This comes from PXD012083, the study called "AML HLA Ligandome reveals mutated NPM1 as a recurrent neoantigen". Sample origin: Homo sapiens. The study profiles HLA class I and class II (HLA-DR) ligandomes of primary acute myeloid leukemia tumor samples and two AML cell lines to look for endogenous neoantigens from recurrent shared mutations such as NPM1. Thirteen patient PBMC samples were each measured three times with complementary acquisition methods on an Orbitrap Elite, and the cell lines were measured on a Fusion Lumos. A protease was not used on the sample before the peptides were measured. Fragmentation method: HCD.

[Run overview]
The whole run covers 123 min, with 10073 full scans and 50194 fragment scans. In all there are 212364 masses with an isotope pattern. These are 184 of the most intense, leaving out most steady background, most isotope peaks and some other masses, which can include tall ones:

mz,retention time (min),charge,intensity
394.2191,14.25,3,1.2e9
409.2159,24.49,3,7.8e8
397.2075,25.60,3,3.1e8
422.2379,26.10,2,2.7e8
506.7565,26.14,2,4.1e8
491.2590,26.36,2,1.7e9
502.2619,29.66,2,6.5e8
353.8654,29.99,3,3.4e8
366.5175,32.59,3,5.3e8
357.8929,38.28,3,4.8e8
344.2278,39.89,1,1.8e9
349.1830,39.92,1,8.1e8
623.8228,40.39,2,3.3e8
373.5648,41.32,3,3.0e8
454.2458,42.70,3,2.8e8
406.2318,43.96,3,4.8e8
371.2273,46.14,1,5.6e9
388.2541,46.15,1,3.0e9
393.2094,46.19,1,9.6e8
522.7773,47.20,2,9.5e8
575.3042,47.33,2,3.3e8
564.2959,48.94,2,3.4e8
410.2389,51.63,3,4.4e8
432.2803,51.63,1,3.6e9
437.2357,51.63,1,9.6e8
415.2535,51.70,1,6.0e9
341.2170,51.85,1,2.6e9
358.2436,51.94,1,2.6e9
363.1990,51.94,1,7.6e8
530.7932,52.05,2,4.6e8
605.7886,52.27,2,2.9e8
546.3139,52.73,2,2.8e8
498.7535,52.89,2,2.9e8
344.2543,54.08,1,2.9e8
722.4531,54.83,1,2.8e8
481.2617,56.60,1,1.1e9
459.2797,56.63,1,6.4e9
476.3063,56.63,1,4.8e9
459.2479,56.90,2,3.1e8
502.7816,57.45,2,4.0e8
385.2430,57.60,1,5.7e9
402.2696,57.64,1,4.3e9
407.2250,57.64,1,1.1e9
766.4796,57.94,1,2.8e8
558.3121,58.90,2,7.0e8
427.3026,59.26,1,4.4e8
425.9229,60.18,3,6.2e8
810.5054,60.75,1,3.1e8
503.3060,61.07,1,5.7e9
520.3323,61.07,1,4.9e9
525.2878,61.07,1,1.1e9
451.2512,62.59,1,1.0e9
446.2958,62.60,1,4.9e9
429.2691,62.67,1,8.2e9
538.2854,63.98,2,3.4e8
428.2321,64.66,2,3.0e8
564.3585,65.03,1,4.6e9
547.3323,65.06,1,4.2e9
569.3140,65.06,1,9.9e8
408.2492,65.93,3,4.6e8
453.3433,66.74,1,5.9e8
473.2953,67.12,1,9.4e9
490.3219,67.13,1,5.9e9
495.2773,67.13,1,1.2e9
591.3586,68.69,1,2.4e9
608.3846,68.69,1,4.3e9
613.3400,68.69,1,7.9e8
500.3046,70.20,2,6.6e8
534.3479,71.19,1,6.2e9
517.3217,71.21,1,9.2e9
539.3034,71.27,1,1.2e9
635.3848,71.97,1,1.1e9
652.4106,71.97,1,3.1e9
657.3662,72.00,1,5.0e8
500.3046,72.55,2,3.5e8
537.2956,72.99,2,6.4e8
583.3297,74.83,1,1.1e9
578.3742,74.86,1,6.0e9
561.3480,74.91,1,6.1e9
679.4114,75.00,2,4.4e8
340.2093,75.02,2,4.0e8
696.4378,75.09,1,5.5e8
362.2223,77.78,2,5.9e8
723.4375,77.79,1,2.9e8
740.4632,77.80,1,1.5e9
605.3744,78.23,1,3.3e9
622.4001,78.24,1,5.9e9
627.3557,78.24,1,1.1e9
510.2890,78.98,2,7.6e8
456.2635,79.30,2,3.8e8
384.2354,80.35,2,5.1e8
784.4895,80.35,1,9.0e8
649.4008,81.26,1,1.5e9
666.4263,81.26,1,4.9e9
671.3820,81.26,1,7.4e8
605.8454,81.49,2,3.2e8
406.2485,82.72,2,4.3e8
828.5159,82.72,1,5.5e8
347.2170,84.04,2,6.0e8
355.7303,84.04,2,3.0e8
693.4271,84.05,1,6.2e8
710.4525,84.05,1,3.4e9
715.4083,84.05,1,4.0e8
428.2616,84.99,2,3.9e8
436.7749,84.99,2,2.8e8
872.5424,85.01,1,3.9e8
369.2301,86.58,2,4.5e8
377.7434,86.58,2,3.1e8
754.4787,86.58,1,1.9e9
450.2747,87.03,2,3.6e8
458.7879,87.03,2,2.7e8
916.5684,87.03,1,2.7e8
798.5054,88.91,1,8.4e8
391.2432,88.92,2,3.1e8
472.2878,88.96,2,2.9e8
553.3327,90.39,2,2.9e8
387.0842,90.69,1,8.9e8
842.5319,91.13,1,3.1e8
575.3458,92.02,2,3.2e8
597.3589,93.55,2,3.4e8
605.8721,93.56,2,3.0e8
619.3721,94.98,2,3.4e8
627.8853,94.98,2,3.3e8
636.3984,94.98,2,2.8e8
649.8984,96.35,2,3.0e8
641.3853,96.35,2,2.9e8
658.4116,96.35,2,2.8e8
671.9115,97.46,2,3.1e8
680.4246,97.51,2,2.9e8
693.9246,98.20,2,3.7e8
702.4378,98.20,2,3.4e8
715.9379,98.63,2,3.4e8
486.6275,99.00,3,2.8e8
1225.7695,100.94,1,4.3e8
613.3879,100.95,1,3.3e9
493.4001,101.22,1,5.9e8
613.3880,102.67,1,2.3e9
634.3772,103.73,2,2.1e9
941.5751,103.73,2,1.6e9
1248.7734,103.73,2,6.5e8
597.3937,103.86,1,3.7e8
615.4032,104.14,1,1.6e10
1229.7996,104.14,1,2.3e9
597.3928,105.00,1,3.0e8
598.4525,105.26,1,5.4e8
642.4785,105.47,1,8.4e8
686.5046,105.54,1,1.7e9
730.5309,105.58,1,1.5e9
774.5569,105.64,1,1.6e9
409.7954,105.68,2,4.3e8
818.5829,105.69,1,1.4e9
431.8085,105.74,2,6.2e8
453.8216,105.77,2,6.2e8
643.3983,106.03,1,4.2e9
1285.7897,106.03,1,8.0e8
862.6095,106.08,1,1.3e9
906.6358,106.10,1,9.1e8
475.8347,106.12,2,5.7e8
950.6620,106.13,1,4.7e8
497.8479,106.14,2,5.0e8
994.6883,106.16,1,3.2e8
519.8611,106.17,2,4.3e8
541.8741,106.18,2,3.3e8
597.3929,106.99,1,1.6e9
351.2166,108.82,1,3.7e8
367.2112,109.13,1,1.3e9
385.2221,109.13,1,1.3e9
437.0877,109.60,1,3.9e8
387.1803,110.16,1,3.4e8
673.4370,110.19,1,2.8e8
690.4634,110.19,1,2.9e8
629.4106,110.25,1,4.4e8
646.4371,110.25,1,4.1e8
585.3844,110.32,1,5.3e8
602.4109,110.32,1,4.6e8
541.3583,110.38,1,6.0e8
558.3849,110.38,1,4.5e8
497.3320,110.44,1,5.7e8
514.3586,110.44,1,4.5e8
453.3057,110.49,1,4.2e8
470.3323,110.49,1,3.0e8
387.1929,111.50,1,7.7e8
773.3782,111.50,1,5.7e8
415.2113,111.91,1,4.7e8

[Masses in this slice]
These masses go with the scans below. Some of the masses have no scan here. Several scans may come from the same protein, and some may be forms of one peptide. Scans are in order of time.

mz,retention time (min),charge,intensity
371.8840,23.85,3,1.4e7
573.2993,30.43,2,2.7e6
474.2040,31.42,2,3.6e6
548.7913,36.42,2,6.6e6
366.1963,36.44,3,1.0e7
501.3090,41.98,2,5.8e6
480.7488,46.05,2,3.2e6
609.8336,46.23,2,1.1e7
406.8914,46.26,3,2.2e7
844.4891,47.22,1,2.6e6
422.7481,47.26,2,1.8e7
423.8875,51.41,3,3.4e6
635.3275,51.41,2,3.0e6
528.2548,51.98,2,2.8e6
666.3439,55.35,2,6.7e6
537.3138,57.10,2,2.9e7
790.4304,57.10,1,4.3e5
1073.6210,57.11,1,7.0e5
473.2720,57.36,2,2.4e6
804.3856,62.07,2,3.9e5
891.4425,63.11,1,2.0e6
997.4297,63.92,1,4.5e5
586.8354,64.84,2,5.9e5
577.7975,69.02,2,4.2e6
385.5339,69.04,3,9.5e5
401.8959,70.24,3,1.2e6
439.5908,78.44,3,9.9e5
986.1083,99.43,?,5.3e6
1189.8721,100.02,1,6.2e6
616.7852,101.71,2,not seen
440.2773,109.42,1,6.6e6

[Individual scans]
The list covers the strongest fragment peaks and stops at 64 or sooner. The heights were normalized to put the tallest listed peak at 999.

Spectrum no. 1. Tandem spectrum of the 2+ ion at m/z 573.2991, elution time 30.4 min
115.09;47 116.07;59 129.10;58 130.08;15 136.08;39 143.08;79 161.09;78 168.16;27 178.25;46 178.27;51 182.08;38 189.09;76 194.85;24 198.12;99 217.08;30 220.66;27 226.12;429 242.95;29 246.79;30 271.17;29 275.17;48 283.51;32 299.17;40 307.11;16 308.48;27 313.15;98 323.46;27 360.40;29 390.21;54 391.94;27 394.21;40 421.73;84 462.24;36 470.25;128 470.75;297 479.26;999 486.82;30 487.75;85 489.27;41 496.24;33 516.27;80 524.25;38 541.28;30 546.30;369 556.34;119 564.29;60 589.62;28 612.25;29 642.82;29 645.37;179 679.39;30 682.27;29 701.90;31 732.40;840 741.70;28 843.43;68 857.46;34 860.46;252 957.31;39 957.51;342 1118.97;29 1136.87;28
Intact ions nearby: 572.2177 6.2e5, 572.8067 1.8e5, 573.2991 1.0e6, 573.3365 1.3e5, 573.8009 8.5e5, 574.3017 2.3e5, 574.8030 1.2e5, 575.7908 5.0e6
Best match: STPQSVGVNTR
Est. probability: 99%
Source protein: Histone-lysine N-methyltransferase SETD5 (SETD5, Q9C0A6)
Fragment annotation: 390.21 = y3, 546.30 = y5, 645.37 = y6, 732.40 = y7, 860.46 = y8, 957.51 = y9, 479.26 = y9²⁺, 189.09 = b2, 843.43 = y8-NH3, 421.73 = y8-H2O²⁺, 470.25 = y9-H2O²⁺, 470.75 = y9-NH3²⁺, 161.09 = a2, 564.29 = prec-H2O²⁺, 198.12 = PQ-CO internal, 226.12 = PQ internal, 313.15 = PQS internal

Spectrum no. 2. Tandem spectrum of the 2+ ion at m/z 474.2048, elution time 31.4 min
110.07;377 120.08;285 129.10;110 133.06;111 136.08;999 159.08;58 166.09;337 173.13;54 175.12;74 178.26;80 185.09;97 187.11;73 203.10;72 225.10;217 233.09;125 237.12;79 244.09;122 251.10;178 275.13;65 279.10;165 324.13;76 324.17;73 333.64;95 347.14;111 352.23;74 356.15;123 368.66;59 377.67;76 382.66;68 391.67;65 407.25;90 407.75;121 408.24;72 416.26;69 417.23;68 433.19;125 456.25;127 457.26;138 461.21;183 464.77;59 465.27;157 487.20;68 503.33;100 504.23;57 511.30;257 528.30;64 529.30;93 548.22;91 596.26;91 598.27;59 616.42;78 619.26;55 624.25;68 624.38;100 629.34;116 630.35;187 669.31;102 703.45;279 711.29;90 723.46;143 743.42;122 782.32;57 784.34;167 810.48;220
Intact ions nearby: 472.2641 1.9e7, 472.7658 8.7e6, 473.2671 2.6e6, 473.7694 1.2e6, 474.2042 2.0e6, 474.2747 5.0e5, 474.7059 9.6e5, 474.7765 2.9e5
Best match: YDAHHSAF
Est. probability: 99%
Source protein: Interferon regulatory factor 8 (IRF8, Q02556)
Fragment annotation: 166.09 = y1, 237.12 = y2, 461.21 = y4, 598.27 = y5, 669.31 = y6, 784.34 = y7, 279.10 = b2, 624.25 = b5, 711.29 = b6, 356.15 = b6²⁺, 782.32 = b7, 391.67 = b7²⁺, 347.14 = b6-H2O²⁺, 382.66 = b7-H2O²⁺, 251.10 = a2, 596.26 = a5, 159.08 = SA internal, 225.10 = HS internal, 275.13 = HH internal, 324.13 = DAH internal, 433.19 = AHHS internal, 110.07 = H immonium, 120.08 = F immonium, 136.08 = Y immonium

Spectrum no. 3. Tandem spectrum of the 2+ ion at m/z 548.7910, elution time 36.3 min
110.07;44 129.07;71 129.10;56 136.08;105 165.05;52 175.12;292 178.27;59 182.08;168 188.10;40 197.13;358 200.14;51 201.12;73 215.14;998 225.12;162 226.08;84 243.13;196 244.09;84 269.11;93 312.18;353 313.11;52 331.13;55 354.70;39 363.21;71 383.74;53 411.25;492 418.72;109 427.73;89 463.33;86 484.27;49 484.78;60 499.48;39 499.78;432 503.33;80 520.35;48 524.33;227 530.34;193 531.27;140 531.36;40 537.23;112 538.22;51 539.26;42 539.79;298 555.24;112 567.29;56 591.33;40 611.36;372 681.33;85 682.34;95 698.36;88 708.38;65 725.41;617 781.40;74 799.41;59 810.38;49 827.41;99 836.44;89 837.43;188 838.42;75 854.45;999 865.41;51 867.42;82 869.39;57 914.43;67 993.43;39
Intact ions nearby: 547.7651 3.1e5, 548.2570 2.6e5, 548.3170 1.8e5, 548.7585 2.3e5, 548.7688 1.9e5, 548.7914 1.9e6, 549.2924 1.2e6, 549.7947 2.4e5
Best match: EIENSIVHR
Est. probability: 99%
Source protein: U3 small nucleolar RNA-associated protein 6 homolog (UTP6, Q9NYH9)
Fragment annotation: 175.12 = y1, 312.18 = y2, 411.25 = y3, 524.33 = y4, 611.36 = y5, 725.41 = y6, 363.21 = y6²⁺, 854.45 = y7, 427.73 = y7²⁺, 484.27 = y8²⁺, 243.13 = b2, 708.38 = y6-NH3, 354.70 = y6-NH3²⁺, 836.44 = y7-H2O, 837.43 = y7-NH3, 418.72 = y7-H2O²⁺, 225.12 = b2-H2O, 555.24 = b5-H2O, 215.14 = a2, 539.79 = prec-H2O²⁺, 201.12 = SI internal, 226.08 = EN-H2O internal, 244.09 = EN internal, 313.11 = ENS-H2O internal, 331.13 = ENS internal, 110.07 = H immonium

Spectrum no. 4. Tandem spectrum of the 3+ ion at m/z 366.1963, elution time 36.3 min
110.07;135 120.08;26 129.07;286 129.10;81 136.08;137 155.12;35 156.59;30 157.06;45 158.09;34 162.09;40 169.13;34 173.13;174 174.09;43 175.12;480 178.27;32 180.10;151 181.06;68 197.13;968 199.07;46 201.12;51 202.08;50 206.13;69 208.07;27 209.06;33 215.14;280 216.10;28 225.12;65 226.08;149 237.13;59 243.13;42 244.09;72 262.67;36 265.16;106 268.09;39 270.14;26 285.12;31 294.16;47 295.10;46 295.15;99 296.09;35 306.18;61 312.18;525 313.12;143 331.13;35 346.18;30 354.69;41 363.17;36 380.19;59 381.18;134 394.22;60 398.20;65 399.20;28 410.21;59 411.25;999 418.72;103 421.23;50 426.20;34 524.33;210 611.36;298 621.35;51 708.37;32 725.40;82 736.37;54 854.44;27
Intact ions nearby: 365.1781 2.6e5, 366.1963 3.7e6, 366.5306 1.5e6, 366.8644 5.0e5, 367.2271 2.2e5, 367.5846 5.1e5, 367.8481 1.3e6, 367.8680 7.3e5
Same neutral mass as scan 3, at another charge and at about the same time. The peaks in common include that scan's b2, y1, y2, y3, y4, y5, y6 and y7.
Best match: EIENSIVHR
Est. probability: 99%
Source protein: U3 small nucleolar RNA-associated protein 6 homolog (UTP6, Q9NYH9)
Fragment annotation: 175.12 = y1, 312.18 = y2, 156.59 = y2²⁺, 411.25 = y3, 206.13 = y3²⁺, 524.33 = y4, 262.67 = y4²⁺, 611.36 = y5, 306.18 = y5²⁺, 725.40 = y6, 854.44 = y7, 243.13 = b2, 158.09 = y1-NH3, 294.16 = y2-H2O, 295.15 = y2-NH3, 394.22 = y3-NH3, 708.37 = y6-NH3, 354.69 = y6-NH3²⁺, 418.72 = y7-H2O²⁺, 225.12 = b2-H2O, 215.14 = a2, 173.13 = SI-CO internal, 174.09 = NS-CO internal, 201.12 = SI internal, 202.08 = NS internal, 216.10 = EN-CO internal, 226.08 = EN-H2O internal, 237.13 = VH internal, 244.09 = EN internal, 313.12 = ENS-H2O internal, 331.13 = ENS internal, 110.07 = H immonium

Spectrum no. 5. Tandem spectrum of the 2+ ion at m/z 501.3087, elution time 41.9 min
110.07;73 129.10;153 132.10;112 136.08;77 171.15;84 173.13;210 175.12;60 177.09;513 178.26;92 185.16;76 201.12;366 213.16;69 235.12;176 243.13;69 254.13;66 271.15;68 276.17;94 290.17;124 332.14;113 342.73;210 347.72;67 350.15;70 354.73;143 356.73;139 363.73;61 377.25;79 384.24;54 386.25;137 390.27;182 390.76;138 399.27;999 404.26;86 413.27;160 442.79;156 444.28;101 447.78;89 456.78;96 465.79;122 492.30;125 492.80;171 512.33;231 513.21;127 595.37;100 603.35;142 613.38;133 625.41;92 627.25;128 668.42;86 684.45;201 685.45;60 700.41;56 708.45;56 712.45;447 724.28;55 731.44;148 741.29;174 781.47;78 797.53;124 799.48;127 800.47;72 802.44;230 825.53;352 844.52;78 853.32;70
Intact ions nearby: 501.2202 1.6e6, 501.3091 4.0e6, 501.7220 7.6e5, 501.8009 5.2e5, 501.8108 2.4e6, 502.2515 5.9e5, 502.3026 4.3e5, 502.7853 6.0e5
Best match: NRLKTVLSA
Est. probability: 99%
Source protein: Hypoxia up-regulated protein 1 (HYOU1, Q9Y4L1)
Fragment annotation: 177.09 = y2, 290.17 = y3, 271.15 = b2, 384.24 = b3, 512.33 = b4, 613.38 = b5, 712.45 = b6, 356.73 = b6²⁺, 825.53 = b7, 413.27 = b7²⁺, 456.78 = b8²⁺, 254.13 = b2-NH3, 595.37 = b5-H2O, 347.72 = b6-H2O²⁺, 404.26 = b7-H2O²⁺, 447.78 = b8-H2O²⁺, 684.45 = a6, 797.53 = a7, 492.30 = prec-H2O²⁺, 492.80 = prec-NH3²⁺

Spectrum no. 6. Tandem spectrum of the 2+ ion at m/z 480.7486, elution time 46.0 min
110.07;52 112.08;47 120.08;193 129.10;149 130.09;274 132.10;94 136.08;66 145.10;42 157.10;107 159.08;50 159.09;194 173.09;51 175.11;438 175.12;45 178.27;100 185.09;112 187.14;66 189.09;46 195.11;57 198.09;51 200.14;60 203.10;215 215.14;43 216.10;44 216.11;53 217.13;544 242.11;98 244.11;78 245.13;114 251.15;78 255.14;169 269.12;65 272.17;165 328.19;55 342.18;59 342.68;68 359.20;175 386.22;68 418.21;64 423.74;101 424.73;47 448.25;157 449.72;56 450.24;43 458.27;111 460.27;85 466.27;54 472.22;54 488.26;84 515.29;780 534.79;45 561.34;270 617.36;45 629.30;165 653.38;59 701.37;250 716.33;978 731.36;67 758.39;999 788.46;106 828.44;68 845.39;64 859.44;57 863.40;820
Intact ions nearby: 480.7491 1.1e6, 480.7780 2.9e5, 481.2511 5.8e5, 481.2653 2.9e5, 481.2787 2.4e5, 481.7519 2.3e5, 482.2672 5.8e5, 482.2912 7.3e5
Best match: TTGWGVSPR
Est. probability: 99%
Source protein: Serine/threonine-protein phosphatase 4 catalytic subunit (PPP4C, P60510)
Fragment annotation: 175.12 = y1, 272.17 = y2, 359.20 = y3, 458.27 = y4, 515.29 = y5, 701.37 = y6, 758.39 = y7, 859.44 = y8, 203.10 = b2, 255.14 = y2-NH3, 342.18 = y3-NH3, 342.68 = y6-NH3²⁺, 185.09 = b2-H2O, 242.11 = b3-H2O, 175.11 = a2, 159.09 = W immonium

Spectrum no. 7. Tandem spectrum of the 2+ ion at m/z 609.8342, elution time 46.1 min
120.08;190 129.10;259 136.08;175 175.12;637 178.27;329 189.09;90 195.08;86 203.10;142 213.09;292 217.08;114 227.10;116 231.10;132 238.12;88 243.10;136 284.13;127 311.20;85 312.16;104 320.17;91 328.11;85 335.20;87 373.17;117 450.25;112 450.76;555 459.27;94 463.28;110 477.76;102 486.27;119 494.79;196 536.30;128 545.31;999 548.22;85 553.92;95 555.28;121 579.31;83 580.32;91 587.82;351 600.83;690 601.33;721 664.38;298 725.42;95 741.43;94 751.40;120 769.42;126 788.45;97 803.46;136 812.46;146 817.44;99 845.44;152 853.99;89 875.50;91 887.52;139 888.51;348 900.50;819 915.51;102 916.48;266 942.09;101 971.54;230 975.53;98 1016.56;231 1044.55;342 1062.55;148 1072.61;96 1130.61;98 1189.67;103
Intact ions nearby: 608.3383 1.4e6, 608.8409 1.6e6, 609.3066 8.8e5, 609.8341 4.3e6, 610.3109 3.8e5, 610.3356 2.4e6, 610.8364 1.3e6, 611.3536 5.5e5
Best match: ETAPRTIFQR
Est. probability: 99%
Source protein: Ataxin-10 (ATXN10, Q9UBB4)
Fragment annotation: 175.12 = y1, 450.25 = y3, 664.38 = y5, 459.27 = y7²⁺, 494.79 = y8²⁺, 545.31 = y9²⁺, 231.10 = b2, 555.28 = b5, 769.42 = b7, 916.48 = b8, 1044.55 = b9, 803.46 = y6-NH3, 900.50 = y7-NH3, 450.76 = y7-NH3²⁺, 971.54 = y8-NH3, 486.27 = y8-NH3²⁺, 536.30 = y9-H2O²⁺, 213.09 = b2-H2O, 284.13 = b3-H2O, 751.40 = b7-H2O, 203.10 = a2, 600.83 = prec-H2O²⁺, 601.33 = prec-NH3²⁺, 120.08 = F immonium

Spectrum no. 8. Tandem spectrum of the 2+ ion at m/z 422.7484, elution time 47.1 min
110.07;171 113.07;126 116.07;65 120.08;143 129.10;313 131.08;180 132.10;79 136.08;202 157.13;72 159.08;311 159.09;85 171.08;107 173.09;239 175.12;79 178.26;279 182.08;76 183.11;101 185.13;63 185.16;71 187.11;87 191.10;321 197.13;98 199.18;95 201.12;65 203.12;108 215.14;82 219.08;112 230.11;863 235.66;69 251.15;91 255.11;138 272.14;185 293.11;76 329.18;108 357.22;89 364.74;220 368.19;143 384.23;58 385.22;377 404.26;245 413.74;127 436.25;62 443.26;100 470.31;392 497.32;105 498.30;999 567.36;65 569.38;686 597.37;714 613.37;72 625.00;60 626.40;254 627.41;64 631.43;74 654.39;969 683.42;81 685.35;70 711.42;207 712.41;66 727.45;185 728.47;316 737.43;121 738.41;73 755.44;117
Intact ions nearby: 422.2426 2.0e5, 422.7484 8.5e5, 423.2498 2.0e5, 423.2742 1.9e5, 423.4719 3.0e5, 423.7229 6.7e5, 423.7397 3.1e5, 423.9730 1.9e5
Best match: DRLIVGTA
Est. probability: 99%
Source protein: Mitotic checkpoint protein BUB3 (BUB3, O43684)
Fragment annotation: 191.10 = y2, 272.14 = b2, 385.22 = b3, 498.30 = b4, 597.37 = b5, 654.39 = b6, 755.44 = b7, 173.09 = y2-H2O, 230.11 = y3-H2O, 329.18 = y4-H2O, 255.11 = b2-NH3, 368.19 = b3-NH3, 737.43 = b7-H2O, 738.41 = b7-NH3, 357.22 = a3, 470.31 = a4, 569.38 = a5, 626.40 = a6, 727.45 = a7, 413.74 = prec-H2O²⁺, 131.08 = GT-CO internal, 159.08 = GT internal

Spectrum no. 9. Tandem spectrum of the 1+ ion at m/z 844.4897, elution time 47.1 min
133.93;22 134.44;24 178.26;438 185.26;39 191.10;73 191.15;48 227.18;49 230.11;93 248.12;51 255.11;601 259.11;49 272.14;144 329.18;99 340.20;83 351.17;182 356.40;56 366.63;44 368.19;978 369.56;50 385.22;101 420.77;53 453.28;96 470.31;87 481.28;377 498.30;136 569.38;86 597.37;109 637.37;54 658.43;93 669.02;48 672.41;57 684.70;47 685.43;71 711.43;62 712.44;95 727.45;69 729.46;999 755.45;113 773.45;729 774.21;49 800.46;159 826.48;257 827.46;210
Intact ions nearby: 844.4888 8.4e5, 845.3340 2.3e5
The same neutral mass as scan 8, in a different charge state and at about the same time. The peaks in common include that scan's b2, b3, b4, b5, b7 and y2.
Best match: DRLIVGTA
Est. probability: 99%
Source protein: Mitotic checkpoint protein BUB3 (BUB3, O43684)
Fragment annotation: 191.10 = y2, 248.12 = y3, 729.46 = y7, 272.14 = b2, 385.22 = b3, 498.30 = b4, 597.37 = b5, 755.45 = b7, 230.11 = y3-H2O, 329.18 = y4-H2O, 712.44 = y7-NH3, 481.28 = b4-NH3, 637.37 = b6-NH3, 470.31 = a4, 569.38 = a5, 727.45 = a7, 826.48 = prec-H2O, 827.46 = prec-NH3

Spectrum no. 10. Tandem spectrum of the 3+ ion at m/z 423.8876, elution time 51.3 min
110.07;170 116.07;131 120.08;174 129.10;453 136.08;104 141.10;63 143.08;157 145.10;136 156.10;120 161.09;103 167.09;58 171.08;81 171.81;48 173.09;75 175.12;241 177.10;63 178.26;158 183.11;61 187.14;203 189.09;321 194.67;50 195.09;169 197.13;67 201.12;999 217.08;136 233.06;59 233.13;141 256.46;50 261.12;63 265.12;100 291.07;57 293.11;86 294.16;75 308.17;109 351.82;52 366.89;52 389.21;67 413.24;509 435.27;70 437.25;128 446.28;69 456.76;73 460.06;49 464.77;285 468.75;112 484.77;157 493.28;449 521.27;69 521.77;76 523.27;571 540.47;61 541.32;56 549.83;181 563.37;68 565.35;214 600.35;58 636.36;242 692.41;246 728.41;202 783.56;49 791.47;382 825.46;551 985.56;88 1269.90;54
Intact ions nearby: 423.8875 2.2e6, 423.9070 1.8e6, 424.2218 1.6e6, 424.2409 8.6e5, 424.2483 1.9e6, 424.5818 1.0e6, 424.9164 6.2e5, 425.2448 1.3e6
Best match: DISEPYKVYR
Est. probability: 99%
Source protein: Interferon regulatory factor 8 (IRF8, Q02556)
Fragment annotation: 175.12 = y1, 437.25 = y3, 565.35 = y4, 728.41 = y5, 825.46 = y6, 413.24 = y6²⁺, 521.27 = y8²⁺, 468.75 = y7-H2O²⁺, 201.12 = a2, 136.08 = Y immonium, 521.77 = y8²⁺ iso1
Probably mixed in: ATIGHVEKFLR, charge 3, m/z 424.25; its peaks: 173.09 = b2, 435.27 = y3, 563.37 = y4, 692.41 = y5, 791.47 = y6, 985.56 = y8

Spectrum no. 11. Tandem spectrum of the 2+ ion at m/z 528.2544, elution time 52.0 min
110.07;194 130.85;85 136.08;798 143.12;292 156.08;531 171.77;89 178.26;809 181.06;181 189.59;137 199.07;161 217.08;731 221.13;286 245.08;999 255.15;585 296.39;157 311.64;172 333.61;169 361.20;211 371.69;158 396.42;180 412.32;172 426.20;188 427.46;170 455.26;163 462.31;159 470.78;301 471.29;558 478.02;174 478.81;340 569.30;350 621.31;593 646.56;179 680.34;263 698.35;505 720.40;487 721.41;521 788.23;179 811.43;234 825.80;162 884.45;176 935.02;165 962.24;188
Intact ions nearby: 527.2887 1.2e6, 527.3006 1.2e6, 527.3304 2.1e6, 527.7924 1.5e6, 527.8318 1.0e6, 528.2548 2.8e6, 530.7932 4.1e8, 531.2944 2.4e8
Best match: DEIENSIVH
Est. probability: 99%
Source protein: U3 small nucleolar RNA-associated protein 6 homolog (UTP6, Q9NYH9)
Fragment annotation: 156.08 = y1, 255.15 = y2, 455.26 = y4, 569.30 = y5, 698.35 = y6, 811.43 = y7, 245.08 = b2, 680.34 = y6-H2O, 217.08 = a2, 110.07 = H immonium

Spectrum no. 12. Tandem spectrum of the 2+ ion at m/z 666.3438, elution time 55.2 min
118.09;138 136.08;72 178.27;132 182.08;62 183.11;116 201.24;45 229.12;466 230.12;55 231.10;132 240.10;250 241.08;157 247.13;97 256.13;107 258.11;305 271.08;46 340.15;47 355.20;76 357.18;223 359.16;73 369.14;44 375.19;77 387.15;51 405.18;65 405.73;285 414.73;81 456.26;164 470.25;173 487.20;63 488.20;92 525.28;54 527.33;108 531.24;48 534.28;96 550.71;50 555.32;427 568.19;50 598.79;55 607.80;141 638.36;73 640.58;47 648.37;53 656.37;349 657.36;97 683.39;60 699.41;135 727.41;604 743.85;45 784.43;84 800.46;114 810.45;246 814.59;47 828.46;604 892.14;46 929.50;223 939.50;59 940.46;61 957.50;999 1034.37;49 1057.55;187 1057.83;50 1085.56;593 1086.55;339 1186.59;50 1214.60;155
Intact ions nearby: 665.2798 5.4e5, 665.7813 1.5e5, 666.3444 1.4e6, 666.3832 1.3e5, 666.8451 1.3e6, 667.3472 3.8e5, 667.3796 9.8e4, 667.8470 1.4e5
Best match: REGIVTATEQEV
Est. probability: 99%
Source protein: Heat shock protein 75 kDa, mitochondrial (TRAP1, Q12931)
Fragment annotation: 118.09 = y1, 247.13 = y2, 375.19 = y3, 456.26 = b4, 555.32 = b5, 656.37 = b6, 727.41 = b7, 828.46 = b8, 414.73 = b8²⁺, 957.50 = b9, 1085.56 = b10, 1214.60 = b11, 607.80 = b11²⁺, 229.12 = y2-H2O, 357.18 = y3-H2O, 487.20 = y4-NH3, 638.36 = b6-H2O, 355.20 = b7-H2O²⁺, 810.45 = b8-H2O, 405.73 = b8-H2O²⁺, 470.25 = b9-H2O²⁺, 534.28 = b10-H2O²⁺, 527.33 = a5, 699.41 = a7, 800.46 = a8, 929.50 = a9, 231.10 = TE internal, 240.10 = EQ-H2O internal, 258.11 = EQ internal, 359.16 = TEQ internal, 369.14 = EQE-H2O internal, 387.15 = EQE internal, 488.20 = TEQE internal

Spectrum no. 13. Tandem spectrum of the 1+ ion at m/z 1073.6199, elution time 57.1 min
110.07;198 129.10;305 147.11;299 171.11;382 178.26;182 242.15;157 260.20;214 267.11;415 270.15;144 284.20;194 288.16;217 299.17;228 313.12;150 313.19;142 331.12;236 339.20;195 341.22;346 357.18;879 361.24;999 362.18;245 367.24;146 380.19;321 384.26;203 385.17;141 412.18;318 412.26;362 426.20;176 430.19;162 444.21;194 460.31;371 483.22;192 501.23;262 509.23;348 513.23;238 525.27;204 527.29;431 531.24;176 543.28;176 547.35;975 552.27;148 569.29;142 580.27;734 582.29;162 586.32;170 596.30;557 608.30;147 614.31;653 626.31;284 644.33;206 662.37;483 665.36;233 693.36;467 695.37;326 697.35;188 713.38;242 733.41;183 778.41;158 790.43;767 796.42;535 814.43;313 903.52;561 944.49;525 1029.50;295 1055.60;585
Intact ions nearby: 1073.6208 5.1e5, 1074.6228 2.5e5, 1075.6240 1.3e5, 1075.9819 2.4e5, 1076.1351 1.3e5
Best match: AVIGADSVTLK
Est. probability: 99%
Source protein: U3 small nucleolar RNA-associated protein 6 homolog (UTP6, Q9NYH9)
Fragment annotation: 147.11 = y1, 260.20 = y2, 361.24 = y3, 460.31 = y4, 547.35 = y5, 662.37 = y6, 733.41 = y7, 790.43 = y8, 903.52 = y9, 171.11 = b2, 284.20 = b3, 341.22 = b4, 412.26 = b5, 527.29 = b6, 614.31 = b7, 713.38 = b8, 814.43 = b9, 129.10 = y1-H2O, 596.30 = b7-H2O, 695.37 = b8-H2O, 796.42 = b9-H2O, 384.26 = a5, 586.32 = a7, 1055.60 = prec-H2O, 242.15 = IGA internal, 270.15 = SVT-H2O internal, 288.16 = SVT internal, 331.12 = GADS internal, 357.18 = IGAD internal

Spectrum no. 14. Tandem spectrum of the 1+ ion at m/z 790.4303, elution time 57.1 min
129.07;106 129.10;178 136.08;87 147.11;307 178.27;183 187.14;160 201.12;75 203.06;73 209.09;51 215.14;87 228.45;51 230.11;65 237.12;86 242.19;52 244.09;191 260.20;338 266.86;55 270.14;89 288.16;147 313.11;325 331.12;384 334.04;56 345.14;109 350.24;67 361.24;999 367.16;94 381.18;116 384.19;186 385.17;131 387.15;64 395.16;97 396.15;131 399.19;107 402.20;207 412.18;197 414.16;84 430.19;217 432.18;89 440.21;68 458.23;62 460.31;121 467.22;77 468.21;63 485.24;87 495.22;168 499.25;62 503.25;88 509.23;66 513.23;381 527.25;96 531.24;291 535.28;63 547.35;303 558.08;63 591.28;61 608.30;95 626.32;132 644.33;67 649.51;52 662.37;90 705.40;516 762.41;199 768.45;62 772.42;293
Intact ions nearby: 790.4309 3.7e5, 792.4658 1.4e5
Against scan 13, this peptide measures about 283.19 Da lighter. The peaks in common include that scan's y1, y2, y3, y4, y5 and y6. Moved by the same mass: that scan's b5 to 129.07 (b2 here), b6 to 244.09 (b3 here), b7 to 331.12 (b4 here), b8 to 430.19 (b5 here), b9 to 531.24 (b6 here).
Best match: GADSVTLK
Est. probability: 99%
Source protein: U3 small nucleolar RNA-associated protein 6 homolog (UTP6, Q9NYH9)
Fragment annotation: 147.11 = y1, 260.20 = y2, 361.24 = y3, 460.31 = y4, 547.35 = y5, 662.37 = y6, 129.07 = b2, 244.09 = b3, 331.12 = b4, 430.19 = b5, 531.24 = b6, 644.33 = b7, 129.10 = y1-H2O, 242.19 = y2-H2O, 313.11 = b4-H2O, 412.18 = b5-H2O, 513.23 = b6-H2O, 626.32 = b7-H2O, 402.20 = a5, 772.42 = prec-H2O, 187.14 = TL-CO internal, 201.12 = VT internal, 203.06 = DS internal, 215.14 = TL internal, 270.14 = SVT-H2O internal, 288.16 = SVT internal

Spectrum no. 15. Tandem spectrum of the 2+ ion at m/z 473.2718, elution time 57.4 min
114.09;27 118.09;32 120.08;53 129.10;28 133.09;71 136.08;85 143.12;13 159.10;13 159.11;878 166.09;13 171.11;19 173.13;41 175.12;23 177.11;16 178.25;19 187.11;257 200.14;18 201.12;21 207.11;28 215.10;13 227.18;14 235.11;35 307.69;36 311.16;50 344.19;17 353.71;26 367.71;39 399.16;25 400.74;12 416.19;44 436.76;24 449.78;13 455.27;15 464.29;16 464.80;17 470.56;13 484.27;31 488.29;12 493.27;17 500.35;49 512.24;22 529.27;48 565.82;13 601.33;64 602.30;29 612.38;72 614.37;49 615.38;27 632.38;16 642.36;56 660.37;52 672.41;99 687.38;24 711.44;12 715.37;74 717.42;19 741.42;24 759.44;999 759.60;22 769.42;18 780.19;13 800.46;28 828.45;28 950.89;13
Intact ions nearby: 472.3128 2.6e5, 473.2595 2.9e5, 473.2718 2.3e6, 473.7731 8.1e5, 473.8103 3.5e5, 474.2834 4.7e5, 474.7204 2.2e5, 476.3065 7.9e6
Best match: SVSGDRLIV
Est. probability: 99%
Source protein: Mitotic checkpoint protein BUB3 (BUB3, O43684)
Fragment annotation: 118.09 = y1, 500.35 = y4, 615.38 = y5, 672.41 = y6, 759.44 = y7, 187.11 = b2, 602.30 = b6, 715.37 = b7, 828.45 = b8, 741.42 = y7-H2O, 159.11 = a2, 687.38 = a7, 800.46 = a8, 227.18 = LI internal, 416.19 = SGDR internal

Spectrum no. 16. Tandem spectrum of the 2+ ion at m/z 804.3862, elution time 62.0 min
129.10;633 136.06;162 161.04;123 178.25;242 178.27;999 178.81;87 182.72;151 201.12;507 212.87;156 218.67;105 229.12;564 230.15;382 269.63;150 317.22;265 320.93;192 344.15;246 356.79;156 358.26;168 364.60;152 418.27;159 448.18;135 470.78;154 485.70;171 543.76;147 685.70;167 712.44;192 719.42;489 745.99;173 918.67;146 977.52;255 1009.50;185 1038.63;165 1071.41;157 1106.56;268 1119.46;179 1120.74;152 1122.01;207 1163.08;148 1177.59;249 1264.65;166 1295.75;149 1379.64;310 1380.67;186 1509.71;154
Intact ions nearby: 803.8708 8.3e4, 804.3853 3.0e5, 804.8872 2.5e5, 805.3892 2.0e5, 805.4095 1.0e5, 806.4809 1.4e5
Best match: VEDSAEEESTLTKLG
Est. probability: 99%
Source protein: Hypoxia up-regulated protein 1 (HYOU1, Q9Y4L1)
Fragment annotation: 317.22 = y3, 418.27 = y4, 719.42 = y7, 977.52 = y9, 1106.56 = y10, 1177.59 = y11, 1264.65 = y12, 1379.64 = y13, 229.12 = b2, 344.15 = b3, 201.12 = a2

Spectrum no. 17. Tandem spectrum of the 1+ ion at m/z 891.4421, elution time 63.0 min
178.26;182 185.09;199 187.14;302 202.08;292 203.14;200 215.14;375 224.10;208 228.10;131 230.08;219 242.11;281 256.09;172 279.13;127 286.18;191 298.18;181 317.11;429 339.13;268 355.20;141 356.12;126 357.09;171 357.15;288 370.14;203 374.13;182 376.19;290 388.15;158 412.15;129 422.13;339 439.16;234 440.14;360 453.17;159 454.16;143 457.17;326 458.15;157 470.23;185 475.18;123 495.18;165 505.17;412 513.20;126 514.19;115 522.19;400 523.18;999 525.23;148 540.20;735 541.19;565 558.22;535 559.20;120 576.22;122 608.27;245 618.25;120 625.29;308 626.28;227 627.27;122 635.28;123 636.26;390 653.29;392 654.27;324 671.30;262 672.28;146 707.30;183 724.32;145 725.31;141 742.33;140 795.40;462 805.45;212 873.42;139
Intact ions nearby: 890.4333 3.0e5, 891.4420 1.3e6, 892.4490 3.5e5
Best match: SNDGTTLAI
Est. probability: 99%
Source protein: Mitotic checkpoint protein BUB3 (BUB3, O43684)
Fragment annotation: 203.14 = y2, 202.08 = b2, 317.11 = b3, 374.13 = b4, 475.18 = b5, 576.22 = b6, 356.12 = b4-H2O, 457.17 = b5-H2O, 458.15 = b5-NH3, 558.22 = b6-H2O, 559.20 = b6-NH3, 671.30 = b7-H2O, 672.28 = b7-NH3, 742.33 = b8-H2O, 873.42 = prec-H2O, 286.18 = TLA internal, 388.15 = NDGT internal

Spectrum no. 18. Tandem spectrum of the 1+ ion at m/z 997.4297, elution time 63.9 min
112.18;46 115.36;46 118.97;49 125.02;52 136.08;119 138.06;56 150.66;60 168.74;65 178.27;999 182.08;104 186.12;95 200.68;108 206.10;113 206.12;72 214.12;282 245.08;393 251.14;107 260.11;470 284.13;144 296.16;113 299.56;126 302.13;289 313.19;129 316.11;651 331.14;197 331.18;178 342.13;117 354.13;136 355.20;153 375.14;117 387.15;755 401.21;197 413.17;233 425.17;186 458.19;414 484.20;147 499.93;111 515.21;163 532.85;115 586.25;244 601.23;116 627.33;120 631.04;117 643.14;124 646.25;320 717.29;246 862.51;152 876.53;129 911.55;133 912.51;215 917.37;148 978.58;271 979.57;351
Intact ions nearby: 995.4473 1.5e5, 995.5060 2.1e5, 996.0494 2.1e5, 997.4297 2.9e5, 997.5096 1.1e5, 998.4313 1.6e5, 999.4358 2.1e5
Best match: DEAAAMGAVY
Est. probability: 99%
Source protein: Hypoxia up-regulated protein 1 (HYOU1, Q9Y4L1)
Fragment annotation: 182.08 = y1, 245.08 = b2, 316.11 = b3, 387.15 = b4, 458.19 = b5, 646.25 = b7, 717.29 = b8, 214.12 = AAA internal, 260.11 = AMG internal, 331.14 = AAMG internal, 136.08 = Y immonium

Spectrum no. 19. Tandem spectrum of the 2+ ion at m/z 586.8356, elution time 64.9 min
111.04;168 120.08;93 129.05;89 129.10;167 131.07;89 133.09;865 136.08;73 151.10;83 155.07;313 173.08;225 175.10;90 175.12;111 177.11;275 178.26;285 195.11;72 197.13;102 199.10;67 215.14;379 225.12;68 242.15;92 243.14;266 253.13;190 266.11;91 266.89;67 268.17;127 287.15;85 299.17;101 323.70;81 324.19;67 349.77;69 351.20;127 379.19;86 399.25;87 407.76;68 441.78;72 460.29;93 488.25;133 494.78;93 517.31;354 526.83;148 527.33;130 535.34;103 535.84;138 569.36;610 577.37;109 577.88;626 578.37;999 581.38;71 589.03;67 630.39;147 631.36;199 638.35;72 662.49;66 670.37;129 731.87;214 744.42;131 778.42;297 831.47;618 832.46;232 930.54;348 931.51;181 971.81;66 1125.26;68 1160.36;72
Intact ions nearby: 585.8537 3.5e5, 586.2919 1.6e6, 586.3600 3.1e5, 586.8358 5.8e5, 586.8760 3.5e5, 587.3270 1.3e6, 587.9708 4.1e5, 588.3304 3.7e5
Best match: ELVSNLGTIAR
Est. probability: 99%
Source protein: Heat shock protein 75 kDa, mitochondrial (TRAP1, Q12931)
Fragment annotation: 175.12 = y1, 460.29 = y4, 517.31 = y5, 630.39 = y6, 744.42 = y7, 831.47 = y8, 930.54 = y9, 243.14 = b2, 225.12 = b2-H2O, 324.19 = b3-H2O, 638.35 = b6-H2O, 215.14 = a2

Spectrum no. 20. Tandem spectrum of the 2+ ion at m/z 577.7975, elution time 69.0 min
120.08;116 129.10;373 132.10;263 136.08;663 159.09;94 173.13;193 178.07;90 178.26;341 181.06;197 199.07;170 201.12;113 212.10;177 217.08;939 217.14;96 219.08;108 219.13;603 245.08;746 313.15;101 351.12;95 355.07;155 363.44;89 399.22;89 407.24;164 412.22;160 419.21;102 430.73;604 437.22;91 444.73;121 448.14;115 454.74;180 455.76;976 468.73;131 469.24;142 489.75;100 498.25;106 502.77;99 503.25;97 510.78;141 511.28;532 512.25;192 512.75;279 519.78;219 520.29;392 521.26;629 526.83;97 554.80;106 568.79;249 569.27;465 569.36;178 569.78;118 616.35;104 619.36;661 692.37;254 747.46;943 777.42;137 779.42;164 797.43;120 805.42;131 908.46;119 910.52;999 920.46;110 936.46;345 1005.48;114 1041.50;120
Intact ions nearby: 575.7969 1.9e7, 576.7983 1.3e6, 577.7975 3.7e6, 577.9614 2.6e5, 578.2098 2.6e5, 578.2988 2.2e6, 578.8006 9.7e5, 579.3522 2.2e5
Best match: DEYKRLMSL
Est. probability: 99%
Source protein: Sarcosine dehydrogenase, mitochondrial (SARDH, Q9UL12)
Fragment annotation: 132.10 = y1, 219.13 = y2, 619.36 = y5, 747.46 = y6, 910.52 = y7, 455.76 = y7²⁺, 520.29 = y8²⁺, 245.08 = b2, 805.42 = b6, 936.46 = b7, 468.73 = b7²⁺, 512.25 = b8²⁺, 201.12 = y2-H2O, 511.28 = y8-H2O²⁺, 1005.48 = b8-H2O, 503.25 = b8-H2O²⁺, 217.08 = a2, 908.46 = a7, 568.79 = prec-H2O²⁺, 219.08 = MS internal, 136.08 = Y immonium

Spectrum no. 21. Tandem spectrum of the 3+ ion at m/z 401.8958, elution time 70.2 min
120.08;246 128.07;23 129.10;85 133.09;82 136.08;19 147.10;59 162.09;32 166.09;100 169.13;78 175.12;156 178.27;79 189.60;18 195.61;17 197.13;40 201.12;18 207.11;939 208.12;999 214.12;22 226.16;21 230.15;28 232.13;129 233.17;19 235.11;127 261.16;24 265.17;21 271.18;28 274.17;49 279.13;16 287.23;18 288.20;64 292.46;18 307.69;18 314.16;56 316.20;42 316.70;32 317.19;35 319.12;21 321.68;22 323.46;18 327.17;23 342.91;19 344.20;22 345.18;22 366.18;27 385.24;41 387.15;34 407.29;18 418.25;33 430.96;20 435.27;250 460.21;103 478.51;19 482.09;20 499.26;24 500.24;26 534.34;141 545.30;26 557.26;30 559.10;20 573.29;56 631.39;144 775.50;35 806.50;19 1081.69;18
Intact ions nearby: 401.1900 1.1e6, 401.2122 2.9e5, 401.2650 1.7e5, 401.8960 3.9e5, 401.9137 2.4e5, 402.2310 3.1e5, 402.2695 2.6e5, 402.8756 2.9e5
Best match: TKDDIPVFLR
Est. probability: 99%
Source protein: Ataxin-10 (ATXN10, Q9UBB4)
Fragment annotation: 175.12 = y1, 288.20 = y2, 435.27 = y3, 534.34 = y4, 631.39 = y5, 316.20 = y5²⁺, 230.15 = b2, 345.18 = b3, 460.21 = b4, 573.29 = b5, 271.18 = y2-NH3, 418.25 = y3-NH3, 307.69 = y5-NH3²⁺, 327.17 = b3-H2O, 344.20 = PVF internal, 120.08 = F immonium

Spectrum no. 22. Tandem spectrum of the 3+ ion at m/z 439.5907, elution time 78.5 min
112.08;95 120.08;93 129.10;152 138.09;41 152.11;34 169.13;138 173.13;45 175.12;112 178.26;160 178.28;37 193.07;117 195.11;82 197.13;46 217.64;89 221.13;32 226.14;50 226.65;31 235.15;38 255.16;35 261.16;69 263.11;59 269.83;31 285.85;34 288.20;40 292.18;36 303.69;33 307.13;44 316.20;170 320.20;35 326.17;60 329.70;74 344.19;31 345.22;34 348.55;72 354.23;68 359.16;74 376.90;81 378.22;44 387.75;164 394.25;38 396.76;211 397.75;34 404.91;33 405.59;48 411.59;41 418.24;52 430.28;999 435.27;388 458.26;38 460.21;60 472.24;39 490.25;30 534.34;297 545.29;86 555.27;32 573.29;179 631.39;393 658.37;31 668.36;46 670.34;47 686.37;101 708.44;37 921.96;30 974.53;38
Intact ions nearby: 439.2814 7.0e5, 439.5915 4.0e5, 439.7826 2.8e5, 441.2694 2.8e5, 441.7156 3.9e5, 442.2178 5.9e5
Compared with scan 21, the neutral mass is about 113.08 Da heavier. Shared peaks include that scan's y1, y2, y3, y4, y5 and y5²⁺. Shifted by that mass: scan 21's b3 to 458.26 (b4 here), b4 to 573.29 (b5 here), b5 to 686.37 (b6 here).
Best match: LTKDDIPVFLR
Est. probability: 99%
Source protein: Ataxin-10 (ATXN10, Q9UBB4)
Fragment annotation: 175.12 = y1, 288.20 = y2, 435.27 = y3, 534.34 = y4, 631.39 = y5, 316.20 = y5²⁺, 974.53 = y8, 458.26 = b4, 573.29 = b5, 686.37 = b6, 418.24 = y3-NH3, 197.13 = b2-H2O, 555.27 = b5-H2O, 668.36 = b6-H2O, 545.29 = a5, 326.17 = DIP internal, 359.16 = KDD internal, 460.21 = TKDD internal, 472.24 = KDDI internal, 120.08 = F immonium

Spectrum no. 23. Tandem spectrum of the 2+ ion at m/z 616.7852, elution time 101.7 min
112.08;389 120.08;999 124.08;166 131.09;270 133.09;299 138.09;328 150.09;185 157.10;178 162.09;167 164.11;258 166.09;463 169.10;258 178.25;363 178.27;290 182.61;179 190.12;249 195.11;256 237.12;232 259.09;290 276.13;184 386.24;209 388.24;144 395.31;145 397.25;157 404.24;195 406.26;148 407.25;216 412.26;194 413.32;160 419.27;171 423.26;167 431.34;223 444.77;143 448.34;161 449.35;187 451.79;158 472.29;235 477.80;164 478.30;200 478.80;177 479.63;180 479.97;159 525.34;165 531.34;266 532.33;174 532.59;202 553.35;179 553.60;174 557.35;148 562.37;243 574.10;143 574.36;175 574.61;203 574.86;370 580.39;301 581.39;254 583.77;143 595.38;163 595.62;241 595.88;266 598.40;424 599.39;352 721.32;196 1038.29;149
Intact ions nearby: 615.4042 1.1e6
Best match: EEFFPAFQAF
Est. probability: 90%
Source protein: Centrosomal protein of 70 kDa (CEP70, Q8NHQ1)
Fragment annotation: 166.09 = y1, 237.12 = y2, 259.09 = b2, 721.32 = b6, 120.08 = F immonium

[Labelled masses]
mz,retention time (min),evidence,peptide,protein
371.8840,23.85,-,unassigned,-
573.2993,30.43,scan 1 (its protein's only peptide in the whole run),STPQSVGVNTR,SETD5 (rests on one peptide)
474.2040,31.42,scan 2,YDAHHSAF,IRF8
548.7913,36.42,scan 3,EIENSIVHR,UTP6
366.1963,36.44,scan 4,EIENSIVHR,UTP6
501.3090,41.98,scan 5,NRLKTVLSA,HYOU1
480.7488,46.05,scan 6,TTGWGVSPR,PPP4C
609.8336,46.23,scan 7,ETAPRTIFQR,ATXN10
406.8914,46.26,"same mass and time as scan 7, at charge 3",ETAPRTIFQR,ATXN10
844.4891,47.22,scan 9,DRLIVGTA,BUB3
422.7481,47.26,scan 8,DRLIVGTA,BUB3
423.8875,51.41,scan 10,DISEPYKVYR,IRF8
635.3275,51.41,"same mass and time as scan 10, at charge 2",DISEPYKVYR,IRF8
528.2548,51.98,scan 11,DEIENSIVH,UTP6
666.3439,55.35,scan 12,REGIVTATEQEV,TRAP1
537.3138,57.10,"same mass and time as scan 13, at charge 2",AVIGADSVTLK,UTP6
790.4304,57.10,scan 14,GADSVTLK,UTP6
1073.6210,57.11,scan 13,AVIGADSVTLK,UTP6
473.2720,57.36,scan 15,SVSGDRLIV,BUB3
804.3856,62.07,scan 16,VEDSAEEESTLTKLG,HYOU1
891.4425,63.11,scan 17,SNDGTTLAI,BUB3
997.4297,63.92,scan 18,DEAAAMGAVY,HYOU1
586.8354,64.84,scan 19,ELVSNLGTIAR,TRAP1
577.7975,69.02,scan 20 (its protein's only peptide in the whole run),DEYKRLMSL,SARDH (rests on one peptide)
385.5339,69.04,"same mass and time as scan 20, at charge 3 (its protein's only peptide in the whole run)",DEYKRLMSL,SARDH (rests on one peptide)
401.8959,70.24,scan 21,TKDDIPVFLR,ATXN10
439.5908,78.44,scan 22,LTKDDIPVFLR,ATXN10
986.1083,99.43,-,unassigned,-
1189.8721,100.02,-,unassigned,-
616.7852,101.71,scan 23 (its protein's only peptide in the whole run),EEFFPAFQAF,CEP70 (rests on one peptide)
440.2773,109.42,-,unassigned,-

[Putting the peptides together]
- Scans 2 and 10: 2 peptides of Interferon regulatory factor 8 (IRF8, Q02556). These scans cover residues 102-111 and 195-202 of its 426 residues.
- Scans 3, 4, 11, 13 and 14: 4 peptides of U3 small nucleolar RNA-associated protein 6 homolog (UTP6, Q9NYH9). These scans cover residues 82-91 and 467-477 of its 597 residues.
- Scans 5, 16 and 18: 3 peptides of Hypoxia up-regulated protein 1 (HYOU1, Q9Y4L1). These scans cover residues 314-322, 412-421 and 564-578 of its 999 residues.
- Scans 7, 21 and 22: 3 peptides of Ataxin-10 (ATXN10, Q9UBB4). These scans cover residues 40-49 and 260-270 of its 475 residues.
- Scans 8, 9, 15 and 17: 3 peptides of Mitotic checkpoint protein BUB3 (BUB3, O43684). These scans cover residues 144-155 and 285-293 of its 328 residues.
- Scans 12 and 19: 2 peptides of Heat shock protein 75 kDa, mitochondrial (TRAP1, Q12931). These scans cover residues 167-177 and 449-460 of its 704 residues.